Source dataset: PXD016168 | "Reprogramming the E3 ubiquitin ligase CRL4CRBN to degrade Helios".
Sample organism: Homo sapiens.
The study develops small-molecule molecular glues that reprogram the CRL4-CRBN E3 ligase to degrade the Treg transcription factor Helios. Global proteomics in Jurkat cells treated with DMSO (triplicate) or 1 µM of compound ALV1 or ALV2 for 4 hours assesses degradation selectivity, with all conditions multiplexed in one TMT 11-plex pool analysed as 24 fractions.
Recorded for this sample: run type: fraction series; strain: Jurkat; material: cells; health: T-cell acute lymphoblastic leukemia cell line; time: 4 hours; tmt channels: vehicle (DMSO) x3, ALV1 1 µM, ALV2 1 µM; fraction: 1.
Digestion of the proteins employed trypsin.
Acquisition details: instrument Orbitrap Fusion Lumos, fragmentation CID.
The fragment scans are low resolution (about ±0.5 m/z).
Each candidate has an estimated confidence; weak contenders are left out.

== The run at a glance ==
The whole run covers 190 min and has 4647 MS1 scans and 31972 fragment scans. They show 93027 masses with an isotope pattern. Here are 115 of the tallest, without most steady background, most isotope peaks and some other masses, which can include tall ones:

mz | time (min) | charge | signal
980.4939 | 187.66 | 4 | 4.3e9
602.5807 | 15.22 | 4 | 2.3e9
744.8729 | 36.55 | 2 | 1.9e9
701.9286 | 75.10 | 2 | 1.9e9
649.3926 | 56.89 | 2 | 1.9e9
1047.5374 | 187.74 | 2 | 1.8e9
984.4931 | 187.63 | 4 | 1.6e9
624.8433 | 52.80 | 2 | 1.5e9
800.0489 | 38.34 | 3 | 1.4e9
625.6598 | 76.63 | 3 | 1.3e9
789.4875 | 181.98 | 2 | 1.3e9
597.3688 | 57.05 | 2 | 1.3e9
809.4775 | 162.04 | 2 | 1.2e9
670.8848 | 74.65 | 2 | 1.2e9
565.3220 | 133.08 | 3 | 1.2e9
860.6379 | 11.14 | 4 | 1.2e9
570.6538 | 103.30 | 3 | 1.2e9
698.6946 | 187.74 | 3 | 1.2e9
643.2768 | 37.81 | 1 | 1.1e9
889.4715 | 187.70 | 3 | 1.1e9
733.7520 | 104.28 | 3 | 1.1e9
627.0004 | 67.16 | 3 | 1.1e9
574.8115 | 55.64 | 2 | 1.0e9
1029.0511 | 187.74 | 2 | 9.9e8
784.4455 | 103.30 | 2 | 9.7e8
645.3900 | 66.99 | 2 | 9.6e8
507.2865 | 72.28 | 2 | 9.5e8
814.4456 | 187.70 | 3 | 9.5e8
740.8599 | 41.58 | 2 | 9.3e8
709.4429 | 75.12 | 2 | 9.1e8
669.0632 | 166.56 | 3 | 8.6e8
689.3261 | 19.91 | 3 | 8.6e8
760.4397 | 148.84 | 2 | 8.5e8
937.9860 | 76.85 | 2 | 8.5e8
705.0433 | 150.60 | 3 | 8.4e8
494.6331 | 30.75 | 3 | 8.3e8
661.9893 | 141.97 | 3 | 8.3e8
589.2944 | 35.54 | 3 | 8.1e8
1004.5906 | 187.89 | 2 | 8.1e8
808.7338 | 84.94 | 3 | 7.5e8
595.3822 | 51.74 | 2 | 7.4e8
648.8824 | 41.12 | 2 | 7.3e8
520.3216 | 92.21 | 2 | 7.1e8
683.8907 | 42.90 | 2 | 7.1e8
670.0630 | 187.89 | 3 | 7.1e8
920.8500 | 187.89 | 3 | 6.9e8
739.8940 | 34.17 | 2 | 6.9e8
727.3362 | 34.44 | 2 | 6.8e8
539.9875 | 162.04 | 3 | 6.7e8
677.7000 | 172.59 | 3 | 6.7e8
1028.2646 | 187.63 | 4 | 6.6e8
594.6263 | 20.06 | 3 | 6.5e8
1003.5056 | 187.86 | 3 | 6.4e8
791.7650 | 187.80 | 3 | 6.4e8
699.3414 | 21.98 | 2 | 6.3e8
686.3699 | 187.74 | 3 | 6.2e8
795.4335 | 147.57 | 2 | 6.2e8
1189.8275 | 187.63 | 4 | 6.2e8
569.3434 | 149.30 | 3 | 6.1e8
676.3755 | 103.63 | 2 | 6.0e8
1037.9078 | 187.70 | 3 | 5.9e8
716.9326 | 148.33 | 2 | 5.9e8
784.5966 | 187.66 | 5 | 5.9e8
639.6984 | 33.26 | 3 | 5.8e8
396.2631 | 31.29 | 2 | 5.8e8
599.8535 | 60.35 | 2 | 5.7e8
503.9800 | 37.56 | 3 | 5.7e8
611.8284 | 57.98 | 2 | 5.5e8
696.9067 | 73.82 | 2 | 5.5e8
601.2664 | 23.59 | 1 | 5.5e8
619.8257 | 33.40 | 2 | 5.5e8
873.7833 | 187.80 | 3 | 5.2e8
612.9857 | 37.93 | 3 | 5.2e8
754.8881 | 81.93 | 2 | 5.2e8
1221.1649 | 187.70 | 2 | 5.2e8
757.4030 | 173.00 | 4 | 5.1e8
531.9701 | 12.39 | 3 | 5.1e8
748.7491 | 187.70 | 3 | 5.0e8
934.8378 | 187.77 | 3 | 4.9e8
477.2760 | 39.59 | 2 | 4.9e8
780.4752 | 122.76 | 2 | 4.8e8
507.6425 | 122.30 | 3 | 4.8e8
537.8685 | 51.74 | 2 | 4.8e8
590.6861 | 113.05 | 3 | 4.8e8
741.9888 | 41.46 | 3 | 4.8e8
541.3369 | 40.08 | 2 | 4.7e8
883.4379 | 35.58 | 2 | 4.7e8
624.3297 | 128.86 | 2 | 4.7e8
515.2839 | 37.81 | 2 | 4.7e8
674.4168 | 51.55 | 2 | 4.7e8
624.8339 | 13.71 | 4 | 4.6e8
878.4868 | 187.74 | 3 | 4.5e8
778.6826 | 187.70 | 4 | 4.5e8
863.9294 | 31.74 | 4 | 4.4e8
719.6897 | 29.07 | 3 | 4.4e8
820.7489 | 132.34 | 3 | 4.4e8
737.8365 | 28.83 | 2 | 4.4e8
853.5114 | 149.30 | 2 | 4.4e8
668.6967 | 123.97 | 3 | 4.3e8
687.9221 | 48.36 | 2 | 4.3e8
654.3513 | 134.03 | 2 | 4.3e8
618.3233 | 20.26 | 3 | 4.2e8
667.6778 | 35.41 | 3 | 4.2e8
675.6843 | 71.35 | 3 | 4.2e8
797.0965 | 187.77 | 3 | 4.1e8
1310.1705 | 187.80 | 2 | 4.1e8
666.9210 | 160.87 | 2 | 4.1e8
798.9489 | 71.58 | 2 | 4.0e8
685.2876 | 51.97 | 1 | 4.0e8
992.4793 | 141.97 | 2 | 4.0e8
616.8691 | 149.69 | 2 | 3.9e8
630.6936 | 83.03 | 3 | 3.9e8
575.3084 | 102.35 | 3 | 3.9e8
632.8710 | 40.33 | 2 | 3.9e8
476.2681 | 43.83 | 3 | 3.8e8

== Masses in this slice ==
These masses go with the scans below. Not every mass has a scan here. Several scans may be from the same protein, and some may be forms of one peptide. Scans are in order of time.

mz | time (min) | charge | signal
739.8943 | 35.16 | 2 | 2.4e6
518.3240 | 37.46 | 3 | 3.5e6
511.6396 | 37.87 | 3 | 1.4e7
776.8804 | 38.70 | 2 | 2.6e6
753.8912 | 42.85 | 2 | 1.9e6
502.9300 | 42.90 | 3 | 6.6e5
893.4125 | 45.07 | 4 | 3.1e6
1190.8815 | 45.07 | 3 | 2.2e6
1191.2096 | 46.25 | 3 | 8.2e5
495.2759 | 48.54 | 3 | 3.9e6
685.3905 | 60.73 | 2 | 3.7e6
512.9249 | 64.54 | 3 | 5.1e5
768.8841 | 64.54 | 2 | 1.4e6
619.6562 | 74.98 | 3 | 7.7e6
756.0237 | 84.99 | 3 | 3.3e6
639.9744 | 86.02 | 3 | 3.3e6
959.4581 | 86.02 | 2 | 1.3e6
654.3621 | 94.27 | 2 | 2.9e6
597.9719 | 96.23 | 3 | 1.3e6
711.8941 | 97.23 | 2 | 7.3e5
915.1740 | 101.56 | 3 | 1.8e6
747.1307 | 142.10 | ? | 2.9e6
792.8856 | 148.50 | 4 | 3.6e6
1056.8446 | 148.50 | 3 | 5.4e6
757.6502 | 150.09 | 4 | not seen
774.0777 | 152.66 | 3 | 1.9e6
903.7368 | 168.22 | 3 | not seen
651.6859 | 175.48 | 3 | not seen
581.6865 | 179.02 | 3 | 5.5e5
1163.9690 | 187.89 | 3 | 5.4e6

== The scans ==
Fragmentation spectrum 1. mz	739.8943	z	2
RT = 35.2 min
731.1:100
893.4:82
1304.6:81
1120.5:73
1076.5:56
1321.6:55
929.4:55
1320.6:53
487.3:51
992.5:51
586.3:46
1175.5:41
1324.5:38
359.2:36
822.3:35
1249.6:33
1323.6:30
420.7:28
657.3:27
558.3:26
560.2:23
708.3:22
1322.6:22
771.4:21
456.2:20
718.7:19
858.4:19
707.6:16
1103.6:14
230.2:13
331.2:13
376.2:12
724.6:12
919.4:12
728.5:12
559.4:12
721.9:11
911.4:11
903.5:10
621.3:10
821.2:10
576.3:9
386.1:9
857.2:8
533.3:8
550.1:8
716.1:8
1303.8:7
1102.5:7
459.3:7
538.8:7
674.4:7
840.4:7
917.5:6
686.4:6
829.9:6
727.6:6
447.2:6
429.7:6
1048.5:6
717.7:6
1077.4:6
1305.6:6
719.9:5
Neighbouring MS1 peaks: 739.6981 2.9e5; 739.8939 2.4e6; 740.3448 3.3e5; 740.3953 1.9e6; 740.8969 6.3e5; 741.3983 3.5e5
Peptide call: [TMT6plex]-EQVANSAFVER [99%]
Peak assignments: 550.1 y4, 621.3 y5, 708.3 y6, 822.3 y7, 893.4 y8, 447.2 y8++, 992.5 y9, 1120.5 y10, 359.2 b1, 487.3 b2, 586.3 b3, 657.3 b4, 771.4 b5, 858.4 b6, 929.4 b7, 1076.5 b8, 1175.5 b9, 1304.6 b10, 386.1 y3-NH3, 533.3 y4-NH3, 1102.5 y10-H2O, 1103.6 y10-NH3, 840.4 b6-H2O, 911.4 b7-H2O, 331.2 a1, 459.3 a2, 558.3 a3, 1048.5 a8, 731.1 precursor-H2O++, 1077.4 b8 iso1, 1305.6 b10 iso1

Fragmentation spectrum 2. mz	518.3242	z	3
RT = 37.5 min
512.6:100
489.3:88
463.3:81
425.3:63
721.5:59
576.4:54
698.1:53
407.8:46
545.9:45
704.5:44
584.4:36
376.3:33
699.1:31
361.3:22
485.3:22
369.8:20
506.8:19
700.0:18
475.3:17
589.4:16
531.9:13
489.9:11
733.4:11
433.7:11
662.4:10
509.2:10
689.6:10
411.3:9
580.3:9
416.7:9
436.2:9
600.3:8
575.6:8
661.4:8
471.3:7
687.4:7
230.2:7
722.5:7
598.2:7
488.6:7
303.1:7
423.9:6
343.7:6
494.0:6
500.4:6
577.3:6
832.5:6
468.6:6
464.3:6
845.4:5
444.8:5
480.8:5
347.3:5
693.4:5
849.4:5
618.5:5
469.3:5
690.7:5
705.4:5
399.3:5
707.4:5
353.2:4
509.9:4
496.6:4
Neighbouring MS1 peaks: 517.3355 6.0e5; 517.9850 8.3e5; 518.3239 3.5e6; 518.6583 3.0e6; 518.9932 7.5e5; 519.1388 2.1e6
Peptide call: [TMT6plex]-QLIHQQLSK[TMT6plex] [99%]
Peak assignments: 376.3 y1, 463.3 y2, 576.4 y3, 704.5 y4, 832.5 y5, 485.3 y6++, 471.3 b2, 584.4 b3, 721.5 b4, 361.3 b4++, 849.4 b5, 425.3 b5++, 489.3 b6++, 545.9 b7++, 687.4 y4-NH3, 580.3 b8-H2O++, 589.4 b8++ or y8-H2O++, 512.6 precursor-H2O+++, 464.3 y2 iso1, 577.3 y3 iso1, 705.4 y4 iso1, 722.5 b4 iso1

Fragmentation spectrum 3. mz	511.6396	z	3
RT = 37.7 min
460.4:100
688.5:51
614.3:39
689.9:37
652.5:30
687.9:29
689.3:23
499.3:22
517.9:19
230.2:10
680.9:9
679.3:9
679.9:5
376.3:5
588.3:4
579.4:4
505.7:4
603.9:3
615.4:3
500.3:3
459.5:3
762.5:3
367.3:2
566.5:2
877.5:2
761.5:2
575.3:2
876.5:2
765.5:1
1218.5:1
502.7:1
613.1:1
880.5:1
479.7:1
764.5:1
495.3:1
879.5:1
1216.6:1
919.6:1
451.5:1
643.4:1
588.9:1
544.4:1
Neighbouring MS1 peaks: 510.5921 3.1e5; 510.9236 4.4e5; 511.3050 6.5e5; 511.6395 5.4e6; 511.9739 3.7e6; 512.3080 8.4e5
Peptide call: [TMT6plex]-PGDDWK[TMT6plex]K[TMT6plex] [99%]
Peak assignments: 376.3 y1, 460.4 y3++, 517.9 y4++, 603.9 y6++, 499.3 b3, 614.3 b4, 579.4 b6++, 505.7 precursor-H2O+++, 500.3 b3 iso1, 615.4 b4 iso1

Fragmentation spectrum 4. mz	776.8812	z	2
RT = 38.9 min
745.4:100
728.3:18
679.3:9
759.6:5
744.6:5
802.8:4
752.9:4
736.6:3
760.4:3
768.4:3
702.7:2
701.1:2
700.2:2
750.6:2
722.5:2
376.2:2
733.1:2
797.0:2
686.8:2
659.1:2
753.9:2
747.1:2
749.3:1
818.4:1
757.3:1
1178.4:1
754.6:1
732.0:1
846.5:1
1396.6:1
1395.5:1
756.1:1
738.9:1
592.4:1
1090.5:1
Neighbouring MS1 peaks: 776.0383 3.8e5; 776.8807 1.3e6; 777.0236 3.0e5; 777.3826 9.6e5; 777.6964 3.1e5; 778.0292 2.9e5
Peptide call: [TMT6plex]-SM[Oxidation]C[Carbamidomethyl]ENFYK[TMT6plex] [90%]
Peak assignments: nothing assigned

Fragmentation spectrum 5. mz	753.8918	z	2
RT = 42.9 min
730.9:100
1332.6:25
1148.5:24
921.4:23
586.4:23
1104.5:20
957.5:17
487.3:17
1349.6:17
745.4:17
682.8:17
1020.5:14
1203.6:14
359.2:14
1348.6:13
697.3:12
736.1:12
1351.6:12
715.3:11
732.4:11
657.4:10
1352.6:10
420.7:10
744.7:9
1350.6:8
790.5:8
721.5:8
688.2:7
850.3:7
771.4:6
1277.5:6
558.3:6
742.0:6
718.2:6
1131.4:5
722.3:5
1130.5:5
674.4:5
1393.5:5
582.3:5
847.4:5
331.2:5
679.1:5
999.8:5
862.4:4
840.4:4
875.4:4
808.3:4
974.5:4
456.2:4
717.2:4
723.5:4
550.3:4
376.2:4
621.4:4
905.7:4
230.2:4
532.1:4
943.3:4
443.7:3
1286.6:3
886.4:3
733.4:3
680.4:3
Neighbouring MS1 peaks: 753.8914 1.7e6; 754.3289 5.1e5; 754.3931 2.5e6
Relative to scan 1, the neutral mass is about 27.99 Da heavier. Recurring here: scan 1's b1, b2, b3, b4, b5, y4 and y5. Moved by the same mass: scan 1's b6 to 886.4, b7 to 957.5, b8 to 1104.5, b9 to 1203.6, b10 to 1332.6.
Peptide call: [TMT6plex]-EQVANS[Formyl]AFVER [90%]
Peak assignments: 550.3 y4, 621.4 y5, 850.3 y7, 921.4 y8, 1020.5 y9, 1148.5 y10, 359.2 b1, 487.3 b2, 586.4 b3, 657.4 b4, 771.4 b5, 886.4 b6, 957.5 b7, 1104.5 b8, 1203.6 b9, 1332.6 b10, 1130.5 y10-H2O, 1131.4 y10-NH3, 331.2 a1, 558.3 a3, 744.7 precursor-H2O++

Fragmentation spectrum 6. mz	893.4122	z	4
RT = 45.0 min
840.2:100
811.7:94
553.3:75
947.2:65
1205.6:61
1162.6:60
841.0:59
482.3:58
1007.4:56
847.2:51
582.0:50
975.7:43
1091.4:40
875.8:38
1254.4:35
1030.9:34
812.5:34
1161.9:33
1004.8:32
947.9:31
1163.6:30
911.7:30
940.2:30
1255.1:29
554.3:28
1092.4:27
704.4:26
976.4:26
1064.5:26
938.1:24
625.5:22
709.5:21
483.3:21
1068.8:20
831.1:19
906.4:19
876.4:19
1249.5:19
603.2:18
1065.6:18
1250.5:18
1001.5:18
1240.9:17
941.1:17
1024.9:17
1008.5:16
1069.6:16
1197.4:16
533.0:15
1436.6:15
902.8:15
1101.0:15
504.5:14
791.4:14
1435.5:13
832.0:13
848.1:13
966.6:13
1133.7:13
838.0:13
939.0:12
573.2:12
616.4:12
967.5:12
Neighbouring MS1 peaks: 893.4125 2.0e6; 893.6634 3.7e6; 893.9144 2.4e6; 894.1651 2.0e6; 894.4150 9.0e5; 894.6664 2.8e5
Peptide call: [TMT6plex]-EDETSDGQASGEQEEAGPSSSQAGPSNGVAPLPR [99%]
Peak assignments: 482.3 y4, 553.3 y5, 709.5 y7, 1007.4 y10, 504.5 y10++, 1064.5 y11, 533.0 y11++, 811.7 y17++, 840.2 y18++, 875.8 y19++, 940.2 y20++, 1004.8 y21++, 1068.8 y22++, 1161.9 y24++, 1240.9 y26++, 603.2 b3, 704.4 b4, 791.4 b5, 906.4 b6, 1091.4 b8, 1162.6 b9, 1249.5 b10, 1435.5 b12, 975.7 b17++, 1254.4 b23++, 831.1 y18-H2O++, 966.6 b17-H2O++, 483.3 y4 iso1, 554.3 y5 iso1, 1008.5 y10 iso1, 1065.6 y11 iso1, 1092.4 b8 iso1, 1163.6 b9 iso1, 1250.5 b10 iso1

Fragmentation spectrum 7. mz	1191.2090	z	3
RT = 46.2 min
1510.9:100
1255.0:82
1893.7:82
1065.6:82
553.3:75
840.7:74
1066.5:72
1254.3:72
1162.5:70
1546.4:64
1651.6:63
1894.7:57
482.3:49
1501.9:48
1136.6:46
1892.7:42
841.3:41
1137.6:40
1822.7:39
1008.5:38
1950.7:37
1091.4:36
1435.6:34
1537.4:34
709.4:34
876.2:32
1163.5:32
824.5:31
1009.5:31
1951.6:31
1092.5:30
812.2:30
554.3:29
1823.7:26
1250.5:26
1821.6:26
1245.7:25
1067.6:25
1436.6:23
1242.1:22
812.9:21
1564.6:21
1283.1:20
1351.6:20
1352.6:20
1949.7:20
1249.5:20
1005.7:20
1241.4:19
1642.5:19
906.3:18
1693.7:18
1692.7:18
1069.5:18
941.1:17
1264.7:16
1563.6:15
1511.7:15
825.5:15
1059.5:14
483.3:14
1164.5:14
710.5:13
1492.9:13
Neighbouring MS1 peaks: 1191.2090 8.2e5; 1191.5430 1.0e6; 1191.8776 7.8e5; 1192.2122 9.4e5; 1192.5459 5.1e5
Against scan 6, the neutral mass is about 0.99 Da heavier. Recurring here: that scan's b12, b23++, y4, y5, y7, y17++, y18++ and y19++.
Peptide call: [TMT6plex]-EDETSDGQASGEQEEAGPSSSQAGPSN[Deamidated]GVAPLPR [90%]
Peak assignments: 482.3 y4, 553.3 y5, 709.4 y7, 824.5 y8, 1008.5 y10, 1065.6 y11, 1136.6 y12, 1264.7 y13, 1351.6 y14, 812.2 y17++, 840.7 y18++, 876.2 y19++, 1069.5 y22++, 1241.4 y26++, 906.3 b6, 1091.4 b8, 1249.5 b10, 1435.6 b12, 1563.6 b13, 1692.7 b14, 1821.6 b15, 1892.7 b16, 1949.7 b17, 1254.3 b23++, 483.3 y4 iso1, 554.3 y5 iso1, 710.5 y7 iso1, 825.5 y8 iso1, 1009.5 y10 iso1, 1092.5 b8 iso1, 1137.6 y12 iso1, 1352.6 y14 iso1, 1436.6 b12 iso1, 1693.7 b14 iso1

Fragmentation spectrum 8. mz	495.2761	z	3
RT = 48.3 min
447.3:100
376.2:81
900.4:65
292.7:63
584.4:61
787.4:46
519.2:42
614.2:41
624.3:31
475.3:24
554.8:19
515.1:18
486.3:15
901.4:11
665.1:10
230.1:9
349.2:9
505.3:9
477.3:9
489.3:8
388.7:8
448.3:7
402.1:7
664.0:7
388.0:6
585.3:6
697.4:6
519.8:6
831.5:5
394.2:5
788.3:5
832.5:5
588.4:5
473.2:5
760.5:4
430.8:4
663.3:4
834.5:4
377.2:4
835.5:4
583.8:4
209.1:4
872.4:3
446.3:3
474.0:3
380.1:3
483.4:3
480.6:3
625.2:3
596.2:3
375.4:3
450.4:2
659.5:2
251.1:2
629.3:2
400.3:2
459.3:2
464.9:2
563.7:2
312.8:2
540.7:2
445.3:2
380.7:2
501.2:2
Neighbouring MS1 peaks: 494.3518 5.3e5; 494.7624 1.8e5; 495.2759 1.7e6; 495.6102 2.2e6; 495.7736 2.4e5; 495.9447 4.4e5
Peptide call: [TMT6plex]-SC[Carbamidomethyl]FYIHAK[TMT6plex] [99%]
Peak assignments: 376.2 y1, 447.3 y2, 584.4 y3, 292.7 y3++, 697.4 y4, 349.2 y4++, 430.8 y5++, 477.3 b2, 624.3 b3, 787.4 b4, 394.2 b4++, 900.4 b5, 519.2 b6++, 554.8 b7++, 377.2 y1 iso1, 448.3 y2 iso1, 585.3 y3 iso1, 625.2 b3 iso1, 788.3 b4 iso1, 901.4 b5 iso1

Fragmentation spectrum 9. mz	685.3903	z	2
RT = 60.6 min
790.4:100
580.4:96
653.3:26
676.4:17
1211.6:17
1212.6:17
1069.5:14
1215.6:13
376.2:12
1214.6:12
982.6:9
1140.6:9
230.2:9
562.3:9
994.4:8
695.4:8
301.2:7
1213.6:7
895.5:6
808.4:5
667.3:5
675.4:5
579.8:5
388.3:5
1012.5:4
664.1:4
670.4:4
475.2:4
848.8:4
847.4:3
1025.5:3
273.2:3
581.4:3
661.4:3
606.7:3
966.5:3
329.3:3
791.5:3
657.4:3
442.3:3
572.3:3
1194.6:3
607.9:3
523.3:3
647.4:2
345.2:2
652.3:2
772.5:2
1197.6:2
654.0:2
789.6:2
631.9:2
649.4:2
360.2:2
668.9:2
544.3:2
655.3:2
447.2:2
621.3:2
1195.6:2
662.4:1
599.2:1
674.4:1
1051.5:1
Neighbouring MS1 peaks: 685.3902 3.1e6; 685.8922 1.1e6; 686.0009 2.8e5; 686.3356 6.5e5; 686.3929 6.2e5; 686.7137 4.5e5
Peptide call: [TMT6plex]-ASSSLDGFK[TMT6plex] [99%]
Peak assignments: 376.2 y1, 523.3 y2, 580.4 y3, 695.4 y4, 808.4 y5, 895.5 y6, 982.6 y7, 1069.5 y8, 301.2 b1, 388.3 b2, 475.2 b3, 562.3 b4, 675.4 b5, 790.4 b6, 847.4 b7, 994.4 b8, 1051.5 y8-H2O, 544.3 b4-H2O, 657.4 b5-H2O, 772.5 b6-H2O, 273.2 a1, 447.2 a3, 647.4 a5, 966.5 a8, 676.4 precursor-H2O++, 581.4 y3 iso1

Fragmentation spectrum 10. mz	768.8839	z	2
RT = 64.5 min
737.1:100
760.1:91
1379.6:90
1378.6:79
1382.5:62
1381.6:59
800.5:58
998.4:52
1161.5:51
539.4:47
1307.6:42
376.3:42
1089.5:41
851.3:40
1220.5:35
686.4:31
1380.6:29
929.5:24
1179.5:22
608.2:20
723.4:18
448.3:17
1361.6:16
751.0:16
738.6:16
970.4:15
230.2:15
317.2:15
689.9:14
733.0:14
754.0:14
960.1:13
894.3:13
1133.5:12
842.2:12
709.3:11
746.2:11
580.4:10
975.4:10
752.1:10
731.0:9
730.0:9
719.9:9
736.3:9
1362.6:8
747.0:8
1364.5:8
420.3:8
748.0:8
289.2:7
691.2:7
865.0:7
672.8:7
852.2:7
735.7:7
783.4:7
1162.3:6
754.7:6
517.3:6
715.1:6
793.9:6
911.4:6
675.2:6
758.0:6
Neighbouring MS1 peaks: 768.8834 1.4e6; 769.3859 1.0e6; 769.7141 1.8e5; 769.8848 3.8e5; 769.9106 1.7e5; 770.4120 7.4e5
Peptide call: [TMT6plex]-SMC[Carbamidomethyl]ENFYK[TMT6plex] [99%]
Peak assignments: 376.3 y1, 539.4 y2, 686.4 y3, 800.5 y4, 929.5 y5, 1089.5 y6, 1220.5 y7, 317.2 b1, 448.3 b2, 608.2 b3, 851.3 b5, 998.4 b6, 1161.5 b7, 783.4 y4-NH3, 911.4 y5-H2O, 289.2 a1, 420.3 a2, 580.4 a3, 709.3 a4, 970.4 a6, 1133.5 a7, 760.1 precursor-H2O++, 852.2 b5 iso1, 1162.3 b7 iso1

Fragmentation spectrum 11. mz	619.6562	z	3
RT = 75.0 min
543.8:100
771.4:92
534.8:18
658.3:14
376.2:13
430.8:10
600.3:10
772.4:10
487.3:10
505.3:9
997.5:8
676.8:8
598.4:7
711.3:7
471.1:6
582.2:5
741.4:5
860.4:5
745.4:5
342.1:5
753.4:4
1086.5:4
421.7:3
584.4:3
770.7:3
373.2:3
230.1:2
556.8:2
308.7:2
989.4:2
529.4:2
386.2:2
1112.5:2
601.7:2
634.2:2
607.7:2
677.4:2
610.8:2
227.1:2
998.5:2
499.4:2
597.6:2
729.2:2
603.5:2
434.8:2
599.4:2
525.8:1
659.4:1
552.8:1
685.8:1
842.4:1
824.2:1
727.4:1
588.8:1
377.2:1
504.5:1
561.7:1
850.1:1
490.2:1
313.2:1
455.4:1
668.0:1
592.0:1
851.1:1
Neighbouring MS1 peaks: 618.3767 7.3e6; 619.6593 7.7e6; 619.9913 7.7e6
Peptide call: [TMT6plex]-EGLELPEDEE[Dehydrated]EK[TMT6plex] [70%]; else [TMT6plex]-EGLELPEDE[Dehydrated]EEK[TMT6plex] [10%]; else [TMT6plex]-EGLELPEDEEE[Dehydrated]K[TMT6plex] [10%]
Peak assignments under the best match: 376.2 y1, 505.3 y2, 308.7 y3++, 745.4 y4, 373.2 y4++, 860.4 y5, 430.8 y5++, 989.4 y6, 1086.5 y7, 543.8 y7++, 600.3 y8++, 529.4 b3, 658.3 b4, 771.4 b5, 997.5 b7, 1112.5 b8, 556.8 b8++, 676.8 b10++, 487.3 y2-H2O, 598.4 y3-H2O, 534.8 y7-H2O++, 753.4 b5-H2O, 377.2 y1 iso1, 599.4 y3-H2O iso1, 659.4 b4 iso1, 772.4 b5 iso1, 998.5 b7 iso1

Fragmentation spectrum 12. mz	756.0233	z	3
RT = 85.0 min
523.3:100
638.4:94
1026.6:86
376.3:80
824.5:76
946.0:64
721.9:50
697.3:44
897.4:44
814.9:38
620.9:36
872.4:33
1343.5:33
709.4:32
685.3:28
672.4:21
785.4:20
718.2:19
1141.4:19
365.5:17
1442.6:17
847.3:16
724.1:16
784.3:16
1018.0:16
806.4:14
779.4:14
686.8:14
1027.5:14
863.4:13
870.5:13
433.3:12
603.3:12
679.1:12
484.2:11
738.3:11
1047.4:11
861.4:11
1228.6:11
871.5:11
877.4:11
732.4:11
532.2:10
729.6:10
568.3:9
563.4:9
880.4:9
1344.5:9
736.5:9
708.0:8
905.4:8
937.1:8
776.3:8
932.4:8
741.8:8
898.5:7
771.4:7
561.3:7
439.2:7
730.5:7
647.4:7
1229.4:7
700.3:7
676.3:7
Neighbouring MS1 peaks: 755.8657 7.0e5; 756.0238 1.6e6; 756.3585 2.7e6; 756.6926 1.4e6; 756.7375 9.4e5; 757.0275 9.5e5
Peptide call: NVPQEESLEDSDVDADFK[TMT6plex] [99%]
Peak assignments: 376.3 y1, 523.3 y2, 638.4 y3, 709.4 y4, 824.5 y5, 563.4 y8++, 620.9 y9++, 685.3 y10++, 741.8 y11++, 785.4 y12++, 439.2 b4, 568.3 b5, 697.3 b6, 784.3 b7, 897.4 b8, 1141.4 b10, 1228.6 b11, 1343.5 b12, 672.4 b12++, 1442.6 b13, 721.9 b13++, 779.4 b14++, 814.9 b15++, 872.4 b16++, 946.0 b17++, 676.3 y10-H2O++, 1018.0 y16-H2O++, 880.4 b8-NH3, 863.4 b16-H2O++, 937.1 b17-H2O++, 905.4 y14-H2O++ or y6-H2O, 898.5 b8 iso1, 1229.4 b11 iso1, 1344.5 b12 iso1

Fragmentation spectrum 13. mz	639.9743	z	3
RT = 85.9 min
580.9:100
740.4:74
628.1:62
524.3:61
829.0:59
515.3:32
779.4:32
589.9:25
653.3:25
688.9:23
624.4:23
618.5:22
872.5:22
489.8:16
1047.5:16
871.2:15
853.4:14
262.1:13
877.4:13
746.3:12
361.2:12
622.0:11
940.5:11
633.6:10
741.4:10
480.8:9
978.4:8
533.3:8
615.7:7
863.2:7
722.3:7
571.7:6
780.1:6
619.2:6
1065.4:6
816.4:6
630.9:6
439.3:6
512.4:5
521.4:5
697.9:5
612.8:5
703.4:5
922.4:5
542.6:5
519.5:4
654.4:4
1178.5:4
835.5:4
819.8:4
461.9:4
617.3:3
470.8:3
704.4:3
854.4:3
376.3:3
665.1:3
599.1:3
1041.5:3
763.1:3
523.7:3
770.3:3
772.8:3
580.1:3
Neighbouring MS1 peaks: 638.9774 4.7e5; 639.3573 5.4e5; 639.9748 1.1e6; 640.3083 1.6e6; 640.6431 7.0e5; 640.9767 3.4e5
Peptide call: [TMT6plex]-QSGDEMTSLSEYVSR [99%]
Peak assignments: 262.1 y2, 361.2 y3, 524.3 y4, 653.3 y5, 740.4 y6, 853.4 y7, 940.5 y8, 470.8 y8++, 1041.5 y9, 521.4 y9++, 617.3 b4, 746.3 b5, 877.4 b6, 978.4 b7, 489.8 b7++, 1065.4 b8, 533.3 b8++, 1178.5 b9, 589.9 b9++, 697.9 b11++, 779.4 b12++, 829.0 b13++, 872.5 b14++, 722.3 y6-H2O, 835.5 y7-H2O, 480.8 b7-H2O++, 1047.5 b8-H2O, 580.9 b9-H2O++, 624.4 b10-H2O++, 688.9 b11-H2O++, 770.3 b12-H2O++, 819.8 b13-H2O++, 654.4 y5 iso1, 741.4 y6 iso1, 854.4 y7 iso1

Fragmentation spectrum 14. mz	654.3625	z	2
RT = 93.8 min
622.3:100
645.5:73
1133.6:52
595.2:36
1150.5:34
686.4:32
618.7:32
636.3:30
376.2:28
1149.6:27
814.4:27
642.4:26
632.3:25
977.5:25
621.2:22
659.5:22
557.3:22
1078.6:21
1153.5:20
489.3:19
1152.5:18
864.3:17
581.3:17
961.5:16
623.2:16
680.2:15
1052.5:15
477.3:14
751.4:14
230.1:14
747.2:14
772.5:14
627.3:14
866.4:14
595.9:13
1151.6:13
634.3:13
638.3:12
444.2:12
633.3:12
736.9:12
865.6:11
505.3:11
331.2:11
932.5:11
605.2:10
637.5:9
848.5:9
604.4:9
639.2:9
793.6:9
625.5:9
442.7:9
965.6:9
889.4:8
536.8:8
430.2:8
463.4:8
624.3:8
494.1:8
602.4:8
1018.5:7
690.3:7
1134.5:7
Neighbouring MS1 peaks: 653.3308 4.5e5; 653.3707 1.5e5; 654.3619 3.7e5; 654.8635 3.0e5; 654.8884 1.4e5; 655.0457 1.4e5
Peptide call: [TMT6plex]-TLLEQFGDR [99%]
Peak assignments: 494.1 y4, 622.3 y5, 751.4 y6, 376.2 y6++, 864.3 y7, 977.5 y8, 489.3 y8++, 331.2 b1, 444.2 b2, 557.3 b3, 686.4 b4, 814.4 b5, 961.5 b6, 1018.5 b7, 1133.6 b8, 605.2 y5-NH3, 645.5 precursor-H2O++, 623.2 y5 iso1, 1134.5 b8 iso1

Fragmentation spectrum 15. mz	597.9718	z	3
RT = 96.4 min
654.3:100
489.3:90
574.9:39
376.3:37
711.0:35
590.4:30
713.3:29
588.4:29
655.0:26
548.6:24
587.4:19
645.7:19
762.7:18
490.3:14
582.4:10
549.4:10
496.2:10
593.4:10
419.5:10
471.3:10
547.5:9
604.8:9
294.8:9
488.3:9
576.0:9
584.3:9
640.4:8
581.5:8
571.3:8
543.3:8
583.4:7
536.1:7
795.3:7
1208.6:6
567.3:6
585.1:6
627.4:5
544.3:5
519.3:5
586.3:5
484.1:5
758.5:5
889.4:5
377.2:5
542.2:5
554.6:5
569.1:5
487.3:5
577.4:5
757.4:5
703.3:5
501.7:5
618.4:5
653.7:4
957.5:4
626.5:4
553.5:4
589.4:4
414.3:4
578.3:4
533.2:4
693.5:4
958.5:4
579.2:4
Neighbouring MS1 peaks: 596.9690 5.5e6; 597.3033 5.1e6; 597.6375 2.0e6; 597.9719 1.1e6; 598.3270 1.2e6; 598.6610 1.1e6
Peptide call: not identified

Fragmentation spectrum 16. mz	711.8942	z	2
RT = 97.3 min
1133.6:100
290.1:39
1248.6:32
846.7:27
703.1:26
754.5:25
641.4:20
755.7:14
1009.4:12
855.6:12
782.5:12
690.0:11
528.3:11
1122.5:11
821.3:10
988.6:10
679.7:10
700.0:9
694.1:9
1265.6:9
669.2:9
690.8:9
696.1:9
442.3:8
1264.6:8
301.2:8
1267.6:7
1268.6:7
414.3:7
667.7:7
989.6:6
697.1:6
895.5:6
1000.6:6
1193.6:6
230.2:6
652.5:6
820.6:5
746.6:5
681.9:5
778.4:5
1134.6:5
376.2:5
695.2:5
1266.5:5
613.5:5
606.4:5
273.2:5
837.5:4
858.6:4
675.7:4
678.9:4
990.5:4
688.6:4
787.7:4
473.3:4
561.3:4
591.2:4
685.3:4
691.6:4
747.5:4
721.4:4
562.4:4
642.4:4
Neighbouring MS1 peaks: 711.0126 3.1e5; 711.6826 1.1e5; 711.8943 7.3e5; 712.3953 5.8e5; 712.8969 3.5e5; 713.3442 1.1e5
Peptide call: [TMT6plex]-AINLITYDDR [99%]
Peak assignments: 290.1 y2, 669.2 y5, 782.5 y6, 895.5 y7, 1009.4 y8, 1122.5 y9, 301.2 b1, 414.3 b2, 528.3 b3, 641.4 b4, 754.5 b5, 855.6 b6, 1133.6 b8, 1248.6 b9, 837.5 b6-H2O, 1000.6 b7-H2O, 613.5 a4, 703.1 precursor-H2O++, 642.4 b4 iso1, 755.7 b5 iso1, 1134.6 b8 iso1

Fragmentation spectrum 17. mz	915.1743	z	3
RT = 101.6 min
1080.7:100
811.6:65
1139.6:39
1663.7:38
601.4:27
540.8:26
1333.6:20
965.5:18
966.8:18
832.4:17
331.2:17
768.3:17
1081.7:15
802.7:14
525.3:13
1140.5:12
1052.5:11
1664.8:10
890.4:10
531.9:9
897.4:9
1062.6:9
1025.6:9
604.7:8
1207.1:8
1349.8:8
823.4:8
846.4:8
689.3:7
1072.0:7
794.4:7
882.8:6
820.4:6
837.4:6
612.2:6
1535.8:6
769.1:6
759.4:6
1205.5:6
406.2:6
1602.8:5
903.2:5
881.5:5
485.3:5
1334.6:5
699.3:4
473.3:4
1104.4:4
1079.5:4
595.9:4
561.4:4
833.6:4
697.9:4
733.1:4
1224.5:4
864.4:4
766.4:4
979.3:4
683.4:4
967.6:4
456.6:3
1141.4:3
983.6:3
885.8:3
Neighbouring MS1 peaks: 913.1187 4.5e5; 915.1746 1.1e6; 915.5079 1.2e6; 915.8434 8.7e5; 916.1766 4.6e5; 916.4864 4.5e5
Peptide call: [TMT6plex]-TPGPPSAQSSPIDAQPATPLPQK[TMT6plex] [99%]
Peak assignments: 601.4 y3, 811.6 y5, 406.2 y5++, 983.6 y7, 1080.7 y8, 540.8 y8++, 697.9 y11++, 802.7 y13++, 846.4 y14++, 890.4 y15++, 1207.1 y22++, 331.2 b1, 485.3 b3, 766.4 b6, 837.4 b7, 965.5 b8, 1052.5 b9, 1139.6 b10, 1349.8 b12, 733.1 b13++, 1535.8 b14, 768.3 b14++, 1663.7 b15, 832.4 b15++, 966.8 b18++, 1072.0 b20++, 1062.6 y8-H2O, 759.4 b14-H2O++, 823.4 b15-H2O++, 1140.5 b10 iso1, 1664.8 b15 iso1

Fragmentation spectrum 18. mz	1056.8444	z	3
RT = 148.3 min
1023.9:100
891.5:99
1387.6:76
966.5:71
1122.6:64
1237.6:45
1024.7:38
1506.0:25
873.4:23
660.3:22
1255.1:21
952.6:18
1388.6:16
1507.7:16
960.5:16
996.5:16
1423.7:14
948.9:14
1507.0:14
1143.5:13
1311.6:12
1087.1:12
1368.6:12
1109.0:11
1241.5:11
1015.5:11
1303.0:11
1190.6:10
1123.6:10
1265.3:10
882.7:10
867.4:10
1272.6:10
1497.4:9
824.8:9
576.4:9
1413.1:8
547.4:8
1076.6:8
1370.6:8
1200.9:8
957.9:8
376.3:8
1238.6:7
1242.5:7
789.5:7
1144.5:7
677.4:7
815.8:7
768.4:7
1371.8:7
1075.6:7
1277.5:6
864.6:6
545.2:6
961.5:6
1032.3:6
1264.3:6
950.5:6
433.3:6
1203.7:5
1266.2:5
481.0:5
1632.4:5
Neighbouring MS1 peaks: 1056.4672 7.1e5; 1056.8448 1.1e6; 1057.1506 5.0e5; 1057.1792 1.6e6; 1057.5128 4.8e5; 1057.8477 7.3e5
Peptide call: [TMT6plex]-NGYGFVEFEDSRDADDAVYELNGK[TMT6plex] [99%]
Peak assignments: 376.3 y1, 433.3 y2, 547.4 y3, 660.3 y4, 789.5 y5, 952.6 y6, 1122.6 y8, 1237.6 y9, 1423.7 y11, 891.5 y14++, 948.9 y15++, 1087.1 y17++, 1413.1 y23++, 768.4 b5, 867.4 b6, 996.5 b7, 1143.5 b8, 1272.6 b9, 1387.6 b10, 815.8 b12++, 873.4 b13++, 966.5 b15++, 1023.9 b16++, 1109.0 b18++, 1190.6 b19++, 1255.1 b20++, 1311.6 b21++, 1368.6 b22++, 882.7 y14-H2O++, 1370.6 b10-NH3, 864.6 b13-H2O++, 1123.6 y8 iso1, 1144.5 b8 iso1, 1238.6 y9 iso1, 1371.8 b10-NH3 iso1, 1388.6 b10 iso1

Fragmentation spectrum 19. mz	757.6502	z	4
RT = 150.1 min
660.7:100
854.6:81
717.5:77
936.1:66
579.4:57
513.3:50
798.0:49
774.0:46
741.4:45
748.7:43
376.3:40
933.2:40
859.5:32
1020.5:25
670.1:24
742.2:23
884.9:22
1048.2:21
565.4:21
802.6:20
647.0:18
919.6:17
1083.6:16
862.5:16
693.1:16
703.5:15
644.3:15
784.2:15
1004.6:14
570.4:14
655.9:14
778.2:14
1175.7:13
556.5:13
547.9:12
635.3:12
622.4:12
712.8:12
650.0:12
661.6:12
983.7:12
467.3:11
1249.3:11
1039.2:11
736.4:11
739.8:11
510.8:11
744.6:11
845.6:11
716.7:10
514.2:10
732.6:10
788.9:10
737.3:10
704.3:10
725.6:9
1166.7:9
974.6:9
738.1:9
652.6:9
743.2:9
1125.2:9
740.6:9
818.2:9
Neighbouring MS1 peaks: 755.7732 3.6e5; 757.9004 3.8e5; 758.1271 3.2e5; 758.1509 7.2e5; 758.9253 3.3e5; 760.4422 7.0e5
Peptide call: [TMT6plex]-AYGNLGNTHYLLGNFTEATTFHK[TMT6plex] [99%]
Peak assignments: 376.3 y1, 513.3 y2, 862.5 y5, 467.3 y6++, 655.9 y9++, 741.4 y11++, 798.0 y12++, 854.6 y13++, 936.1 y14++, 1004.6 y15++, 635.3 b4, 919.6 b7, 1020.5 b8, 579.4 b9++, 717.5 b11++, 774.0 b12++, 802.6 b13++, 859.5 b14++, 933.2 b15++, 983.7 b16++, 1048.2 b17++, 1083.6 b18++, 1039.2 b17-H2O++, 1125.2 b19-H2O++, 1249.3 b21-H2O++, 660.7 y3 or b10++, 514.2 y2 iso1

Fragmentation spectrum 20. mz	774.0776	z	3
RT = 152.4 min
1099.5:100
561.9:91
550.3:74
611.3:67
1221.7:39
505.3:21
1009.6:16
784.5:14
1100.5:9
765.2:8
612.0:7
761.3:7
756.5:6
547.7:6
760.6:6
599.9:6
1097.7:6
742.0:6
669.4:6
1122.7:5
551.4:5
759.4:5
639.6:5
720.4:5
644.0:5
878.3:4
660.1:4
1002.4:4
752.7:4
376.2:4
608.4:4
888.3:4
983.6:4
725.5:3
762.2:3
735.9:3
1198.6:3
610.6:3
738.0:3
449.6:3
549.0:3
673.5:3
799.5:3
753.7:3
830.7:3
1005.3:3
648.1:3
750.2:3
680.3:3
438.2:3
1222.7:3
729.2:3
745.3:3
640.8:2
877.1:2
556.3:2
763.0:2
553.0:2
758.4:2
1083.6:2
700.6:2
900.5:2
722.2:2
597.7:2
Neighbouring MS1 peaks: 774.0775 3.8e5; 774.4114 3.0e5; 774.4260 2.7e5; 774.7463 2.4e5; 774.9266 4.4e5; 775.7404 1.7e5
Peptide call: [TMT6plex]-NVLLDPQLVPGGGASEM[Oxidation]AVAH [99%]
Peak assignments: 888.3 y9, 1002.4 y11, 1099.5 y12, 550.3 y12++, 1198.6 y13, 599.9 y13++, 720.4 y15++, 556.3 b3, 669.4 b4, 784.5 b5, 1009.6 b7, 505.3 b7++, 1122.7 b8, 561.9 b8++, 1221.7 b9, 611.3 b9++, 1100.5 y12 iso1, 1222.7 b9 iso1

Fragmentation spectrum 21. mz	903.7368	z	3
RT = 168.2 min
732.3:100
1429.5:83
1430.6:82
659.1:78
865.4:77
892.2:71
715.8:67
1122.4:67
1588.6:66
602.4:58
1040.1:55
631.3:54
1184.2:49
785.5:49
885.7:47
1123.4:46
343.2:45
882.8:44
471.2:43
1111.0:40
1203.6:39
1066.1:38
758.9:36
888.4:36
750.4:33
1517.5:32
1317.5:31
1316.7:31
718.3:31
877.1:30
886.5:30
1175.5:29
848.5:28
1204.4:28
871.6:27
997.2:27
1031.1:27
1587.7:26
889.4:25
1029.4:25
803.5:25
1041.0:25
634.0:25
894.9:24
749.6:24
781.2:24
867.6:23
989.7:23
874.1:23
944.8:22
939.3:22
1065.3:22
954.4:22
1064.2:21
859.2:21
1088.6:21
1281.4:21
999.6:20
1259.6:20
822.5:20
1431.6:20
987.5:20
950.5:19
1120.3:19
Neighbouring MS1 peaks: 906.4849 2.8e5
Peptide call: [TMT6plex]-IC[Carbamidomethyl]DFC[Carbamidomethyl]YDLLSAGDM[Oxidation]ATC[Carbamidomethyl]QPAR [99%]
Peak assignments: 471.2 y4, 631.3 y5, 732.3 y6, 950.5 y8, 1065.3 y9, 1122.4 y10, 1203.6 b7, 1316.7 b8, 1429.5 b9, 758.9 b10++, 1587.7 b11, 954.4 b14++, 989.7 b15++, 1040.1 b16++, 1120.3 b17++, 785.5 b11-H2O++, 871.6 b13-H2O++, 944.8 b14-H2O++, 1031.1 b16-H2O++, 1111.0 b17-H2O++, 343.2 y3 or b1, 1184.2 y20++ or b18++, 1123.4 y10 iso1, 1204.4 b7 iso1, 1317.5 b8 iso1, 1430.6 b9 iso1

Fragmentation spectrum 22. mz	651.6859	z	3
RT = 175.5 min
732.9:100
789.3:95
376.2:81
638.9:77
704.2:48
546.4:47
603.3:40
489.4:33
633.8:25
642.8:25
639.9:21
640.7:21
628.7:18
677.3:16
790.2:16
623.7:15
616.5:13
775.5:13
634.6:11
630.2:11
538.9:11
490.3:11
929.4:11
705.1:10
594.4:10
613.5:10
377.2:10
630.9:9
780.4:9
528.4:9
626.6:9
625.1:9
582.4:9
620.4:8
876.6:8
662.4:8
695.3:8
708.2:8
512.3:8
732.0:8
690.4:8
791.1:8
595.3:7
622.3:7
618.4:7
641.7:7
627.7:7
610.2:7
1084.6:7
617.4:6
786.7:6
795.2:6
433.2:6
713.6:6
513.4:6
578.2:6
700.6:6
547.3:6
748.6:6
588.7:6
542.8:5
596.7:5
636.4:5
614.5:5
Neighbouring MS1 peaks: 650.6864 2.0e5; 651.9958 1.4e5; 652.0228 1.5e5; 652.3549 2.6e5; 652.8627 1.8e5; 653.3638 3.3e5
Peptide call: [TMT6plex]-TLQEEVM[Oxidation]EAMGIK[TMT6plex] [99%]
Peak assignments: 376.2 y1, 489.4 y2, 546.4 y3, 677.3 y4, 748.6 y5, 929.4 b6, 538.9 b7++, 603.3 b8++, 638.9 b9++, 704.2 b10++, 732.9 b11++, 789.3 b12++, 528.4 y3-H2O, 594.4 b8-H2O++, 695.3 b10-H2O++, 780.4 b12-H2O++, 377.2 y1 iso1, 490.3 y2 iso1, 547.3 y3 iso1

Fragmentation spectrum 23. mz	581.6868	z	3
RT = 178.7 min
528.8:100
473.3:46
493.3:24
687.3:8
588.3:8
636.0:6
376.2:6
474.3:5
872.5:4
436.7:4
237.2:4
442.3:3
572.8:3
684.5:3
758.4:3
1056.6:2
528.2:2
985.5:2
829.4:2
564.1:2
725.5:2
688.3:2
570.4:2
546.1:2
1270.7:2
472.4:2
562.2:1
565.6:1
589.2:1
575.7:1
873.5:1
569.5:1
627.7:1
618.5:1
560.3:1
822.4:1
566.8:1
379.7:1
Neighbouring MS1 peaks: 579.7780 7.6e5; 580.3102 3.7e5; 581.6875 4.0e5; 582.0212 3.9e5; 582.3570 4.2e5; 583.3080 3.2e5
Peptide call: [TMT6plex]-IVPGQ[Deamidated]FLAVDPK[TMT6plex] [95%]
Peak assignments: 376.2 y1, 473.3 y2, 237.2 y2++, 588.3 y3, 687.3 y4, 758.4 y5, 442.3 b2, 725.5 b5, 872.5 b6, 985.5 b7, 493.3 b7++, 1056.6 b8, 528.8 b8++, 1270.7 b10, 636.0 b10++, 684.5 b11++, 474.3 y2 iso1, 589.2 y3 iso1, 688.3 y4 iso1, 873.5 b6 iso1

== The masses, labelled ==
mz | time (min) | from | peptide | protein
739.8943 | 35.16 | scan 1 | [TMT6plex]-EQVANSAFVER | HSP90AB1 (or a close relative)
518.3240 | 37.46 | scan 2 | [TMT6plex]-QLIHQQLSK[TMT6plex] | CEP76
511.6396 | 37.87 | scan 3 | [TMT6plex]-PGDDWK[TMT6plex]K[TMT6plex] | DDX6
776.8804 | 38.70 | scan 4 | [TMT6plex]-SM[Oxidation]C[Carbamidomethyl]ENFYK[TMT6plex] | SYNJ1
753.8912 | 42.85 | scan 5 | [TMT6plex]-EQVANS[Formyl]AFVER | HSP90AB1 (or a close relative)
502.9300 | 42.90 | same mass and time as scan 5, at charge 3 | [TMT6plex]-EQVANS[Formyl]AFVER | HSP90AB1 (or a close relative)
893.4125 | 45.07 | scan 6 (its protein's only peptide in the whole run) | [TMT6plex]-EDETSDGQASGEQEEAGPSSSQAGPSNGVAPLPR | TSEN34 (rests on one peptide)
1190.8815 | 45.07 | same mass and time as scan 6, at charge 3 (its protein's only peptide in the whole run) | [TMT6plex]-EDETSDGQASGEQEEAGPSSSQAGPSNGVAPLPR | TSEN34 (rests on one peptide)
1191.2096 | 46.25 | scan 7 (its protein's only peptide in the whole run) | [TMT6plex]-EDETSDGQASGEQEEAGPSSSQAGPSN[Deamidated]GVAPLPR | TSEN34 (rests on one peptide)
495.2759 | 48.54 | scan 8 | [TMT6plex]-SC[Carbamidomethyl]FYIHAK[TMT6plex] | DDX6
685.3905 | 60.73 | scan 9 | [TMT6plex]-ASSSLDGFK[TMT6plex] | SYNJ1
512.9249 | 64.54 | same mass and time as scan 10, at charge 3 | [TMT6plex]-SMC[Carbamidomethyl]ENFYK[TMT6plex] | SYNJ1
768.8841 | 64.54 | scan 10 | [TMT6plex]-SMC[Carbamidomethyl]ENFYK[TMT6plex] | SYNJ1
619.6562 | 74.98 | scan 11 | [TMT6plex]-EGLELPEDEE[Dehydrated]EK[TMT6plex] (site uncertain) | HSP90AB1 (or a close relative)
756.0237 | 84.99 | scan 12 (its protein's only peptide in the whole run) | NVPQEESLEDSDVDADFK[TMT6plex] | KPNA3 (rests on one peptide)
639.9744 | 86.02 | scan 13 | [TMT6plex]-QSGDEMTSLSEYVSR | HSP90AB1
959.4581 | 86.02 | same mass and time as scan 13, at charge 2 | [TMT6plex]-QSGDEMTSLSEYVSR | HSP90AB1
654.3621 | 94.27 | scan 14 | [TMT6plex]-TLLEQFGDR | USP25
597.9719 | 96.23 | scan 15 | unknown | -
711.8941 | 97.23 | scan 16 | [TMT6plex]-AINLITYDDR | DDX6
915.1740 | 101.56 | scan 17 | [TMT6plex]-TPGPPSAQSSPIDAQPATPLPQK[TMT6plex] | SYNJ1
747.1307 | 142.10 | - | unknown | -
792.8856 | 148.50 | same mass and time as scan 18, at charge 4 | [TMT6plex]-NGYGFVEFEDSRDADDAVYELNGK[TMT6plex] | SRSF6
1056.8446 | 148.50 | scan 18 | [TMT6plex]-NGYGFVEFEDSRDADDAVYELNGK[TMT6plex] | SRSF6
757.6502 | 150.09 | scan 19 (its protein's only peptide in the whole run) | [TMT6plex]-AYGNLGNTHYLLGNFTEATTFHK[TMT6plex] | GPSM1 (rests on one peptide)
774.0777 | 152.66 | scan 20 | [TMT6plex]-NVLLDPQLVPGGGASEM[Oxidation]AVAH | CCT3
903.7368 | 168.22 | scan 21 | [TMT6plex]-IC[Carbamidomethyl]DFC[Carbamidomethyl]YDLLSAGDM[Oxidation]ATC[Carbamidomethyl]QPAR | PLEKHF2
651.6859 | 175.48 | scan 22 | [TMT6plex]-TLQEEVM[Oxidation]EAMGIK[TMT6plex] | MRPL24
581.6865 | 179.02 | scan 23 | [TMT6plex]-IVPGQ[Deamidated]FLAVDPK[TMT6plex] | SF3B3
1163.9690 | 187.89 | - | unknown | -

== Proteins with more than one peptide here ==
- Scans 1, 5, 11 and 13: 3 peptides of Heat shock protein HSP 90-beta (HSP90AB1, P08238). These scans cover residues 461-475, 492-502 and 539-550 of its 724 residues. 2 of the peptides could also come from a close relative.
- Scans 3, 8 and 16: 3 peptides of Probable ATP-dependent RNA helicase DDX6 (DDX6, P26196). These scans cover residues 68-74, 360-367 and 434-443 of its 483 residues.
- Scans 4, 9, 10 and 17: 3 peptides of Synaptojanin-1 (SYNJ1, O43426). These scans cover residues 519-526, 1075-1097 and 1454-1462 of its 1573 residues.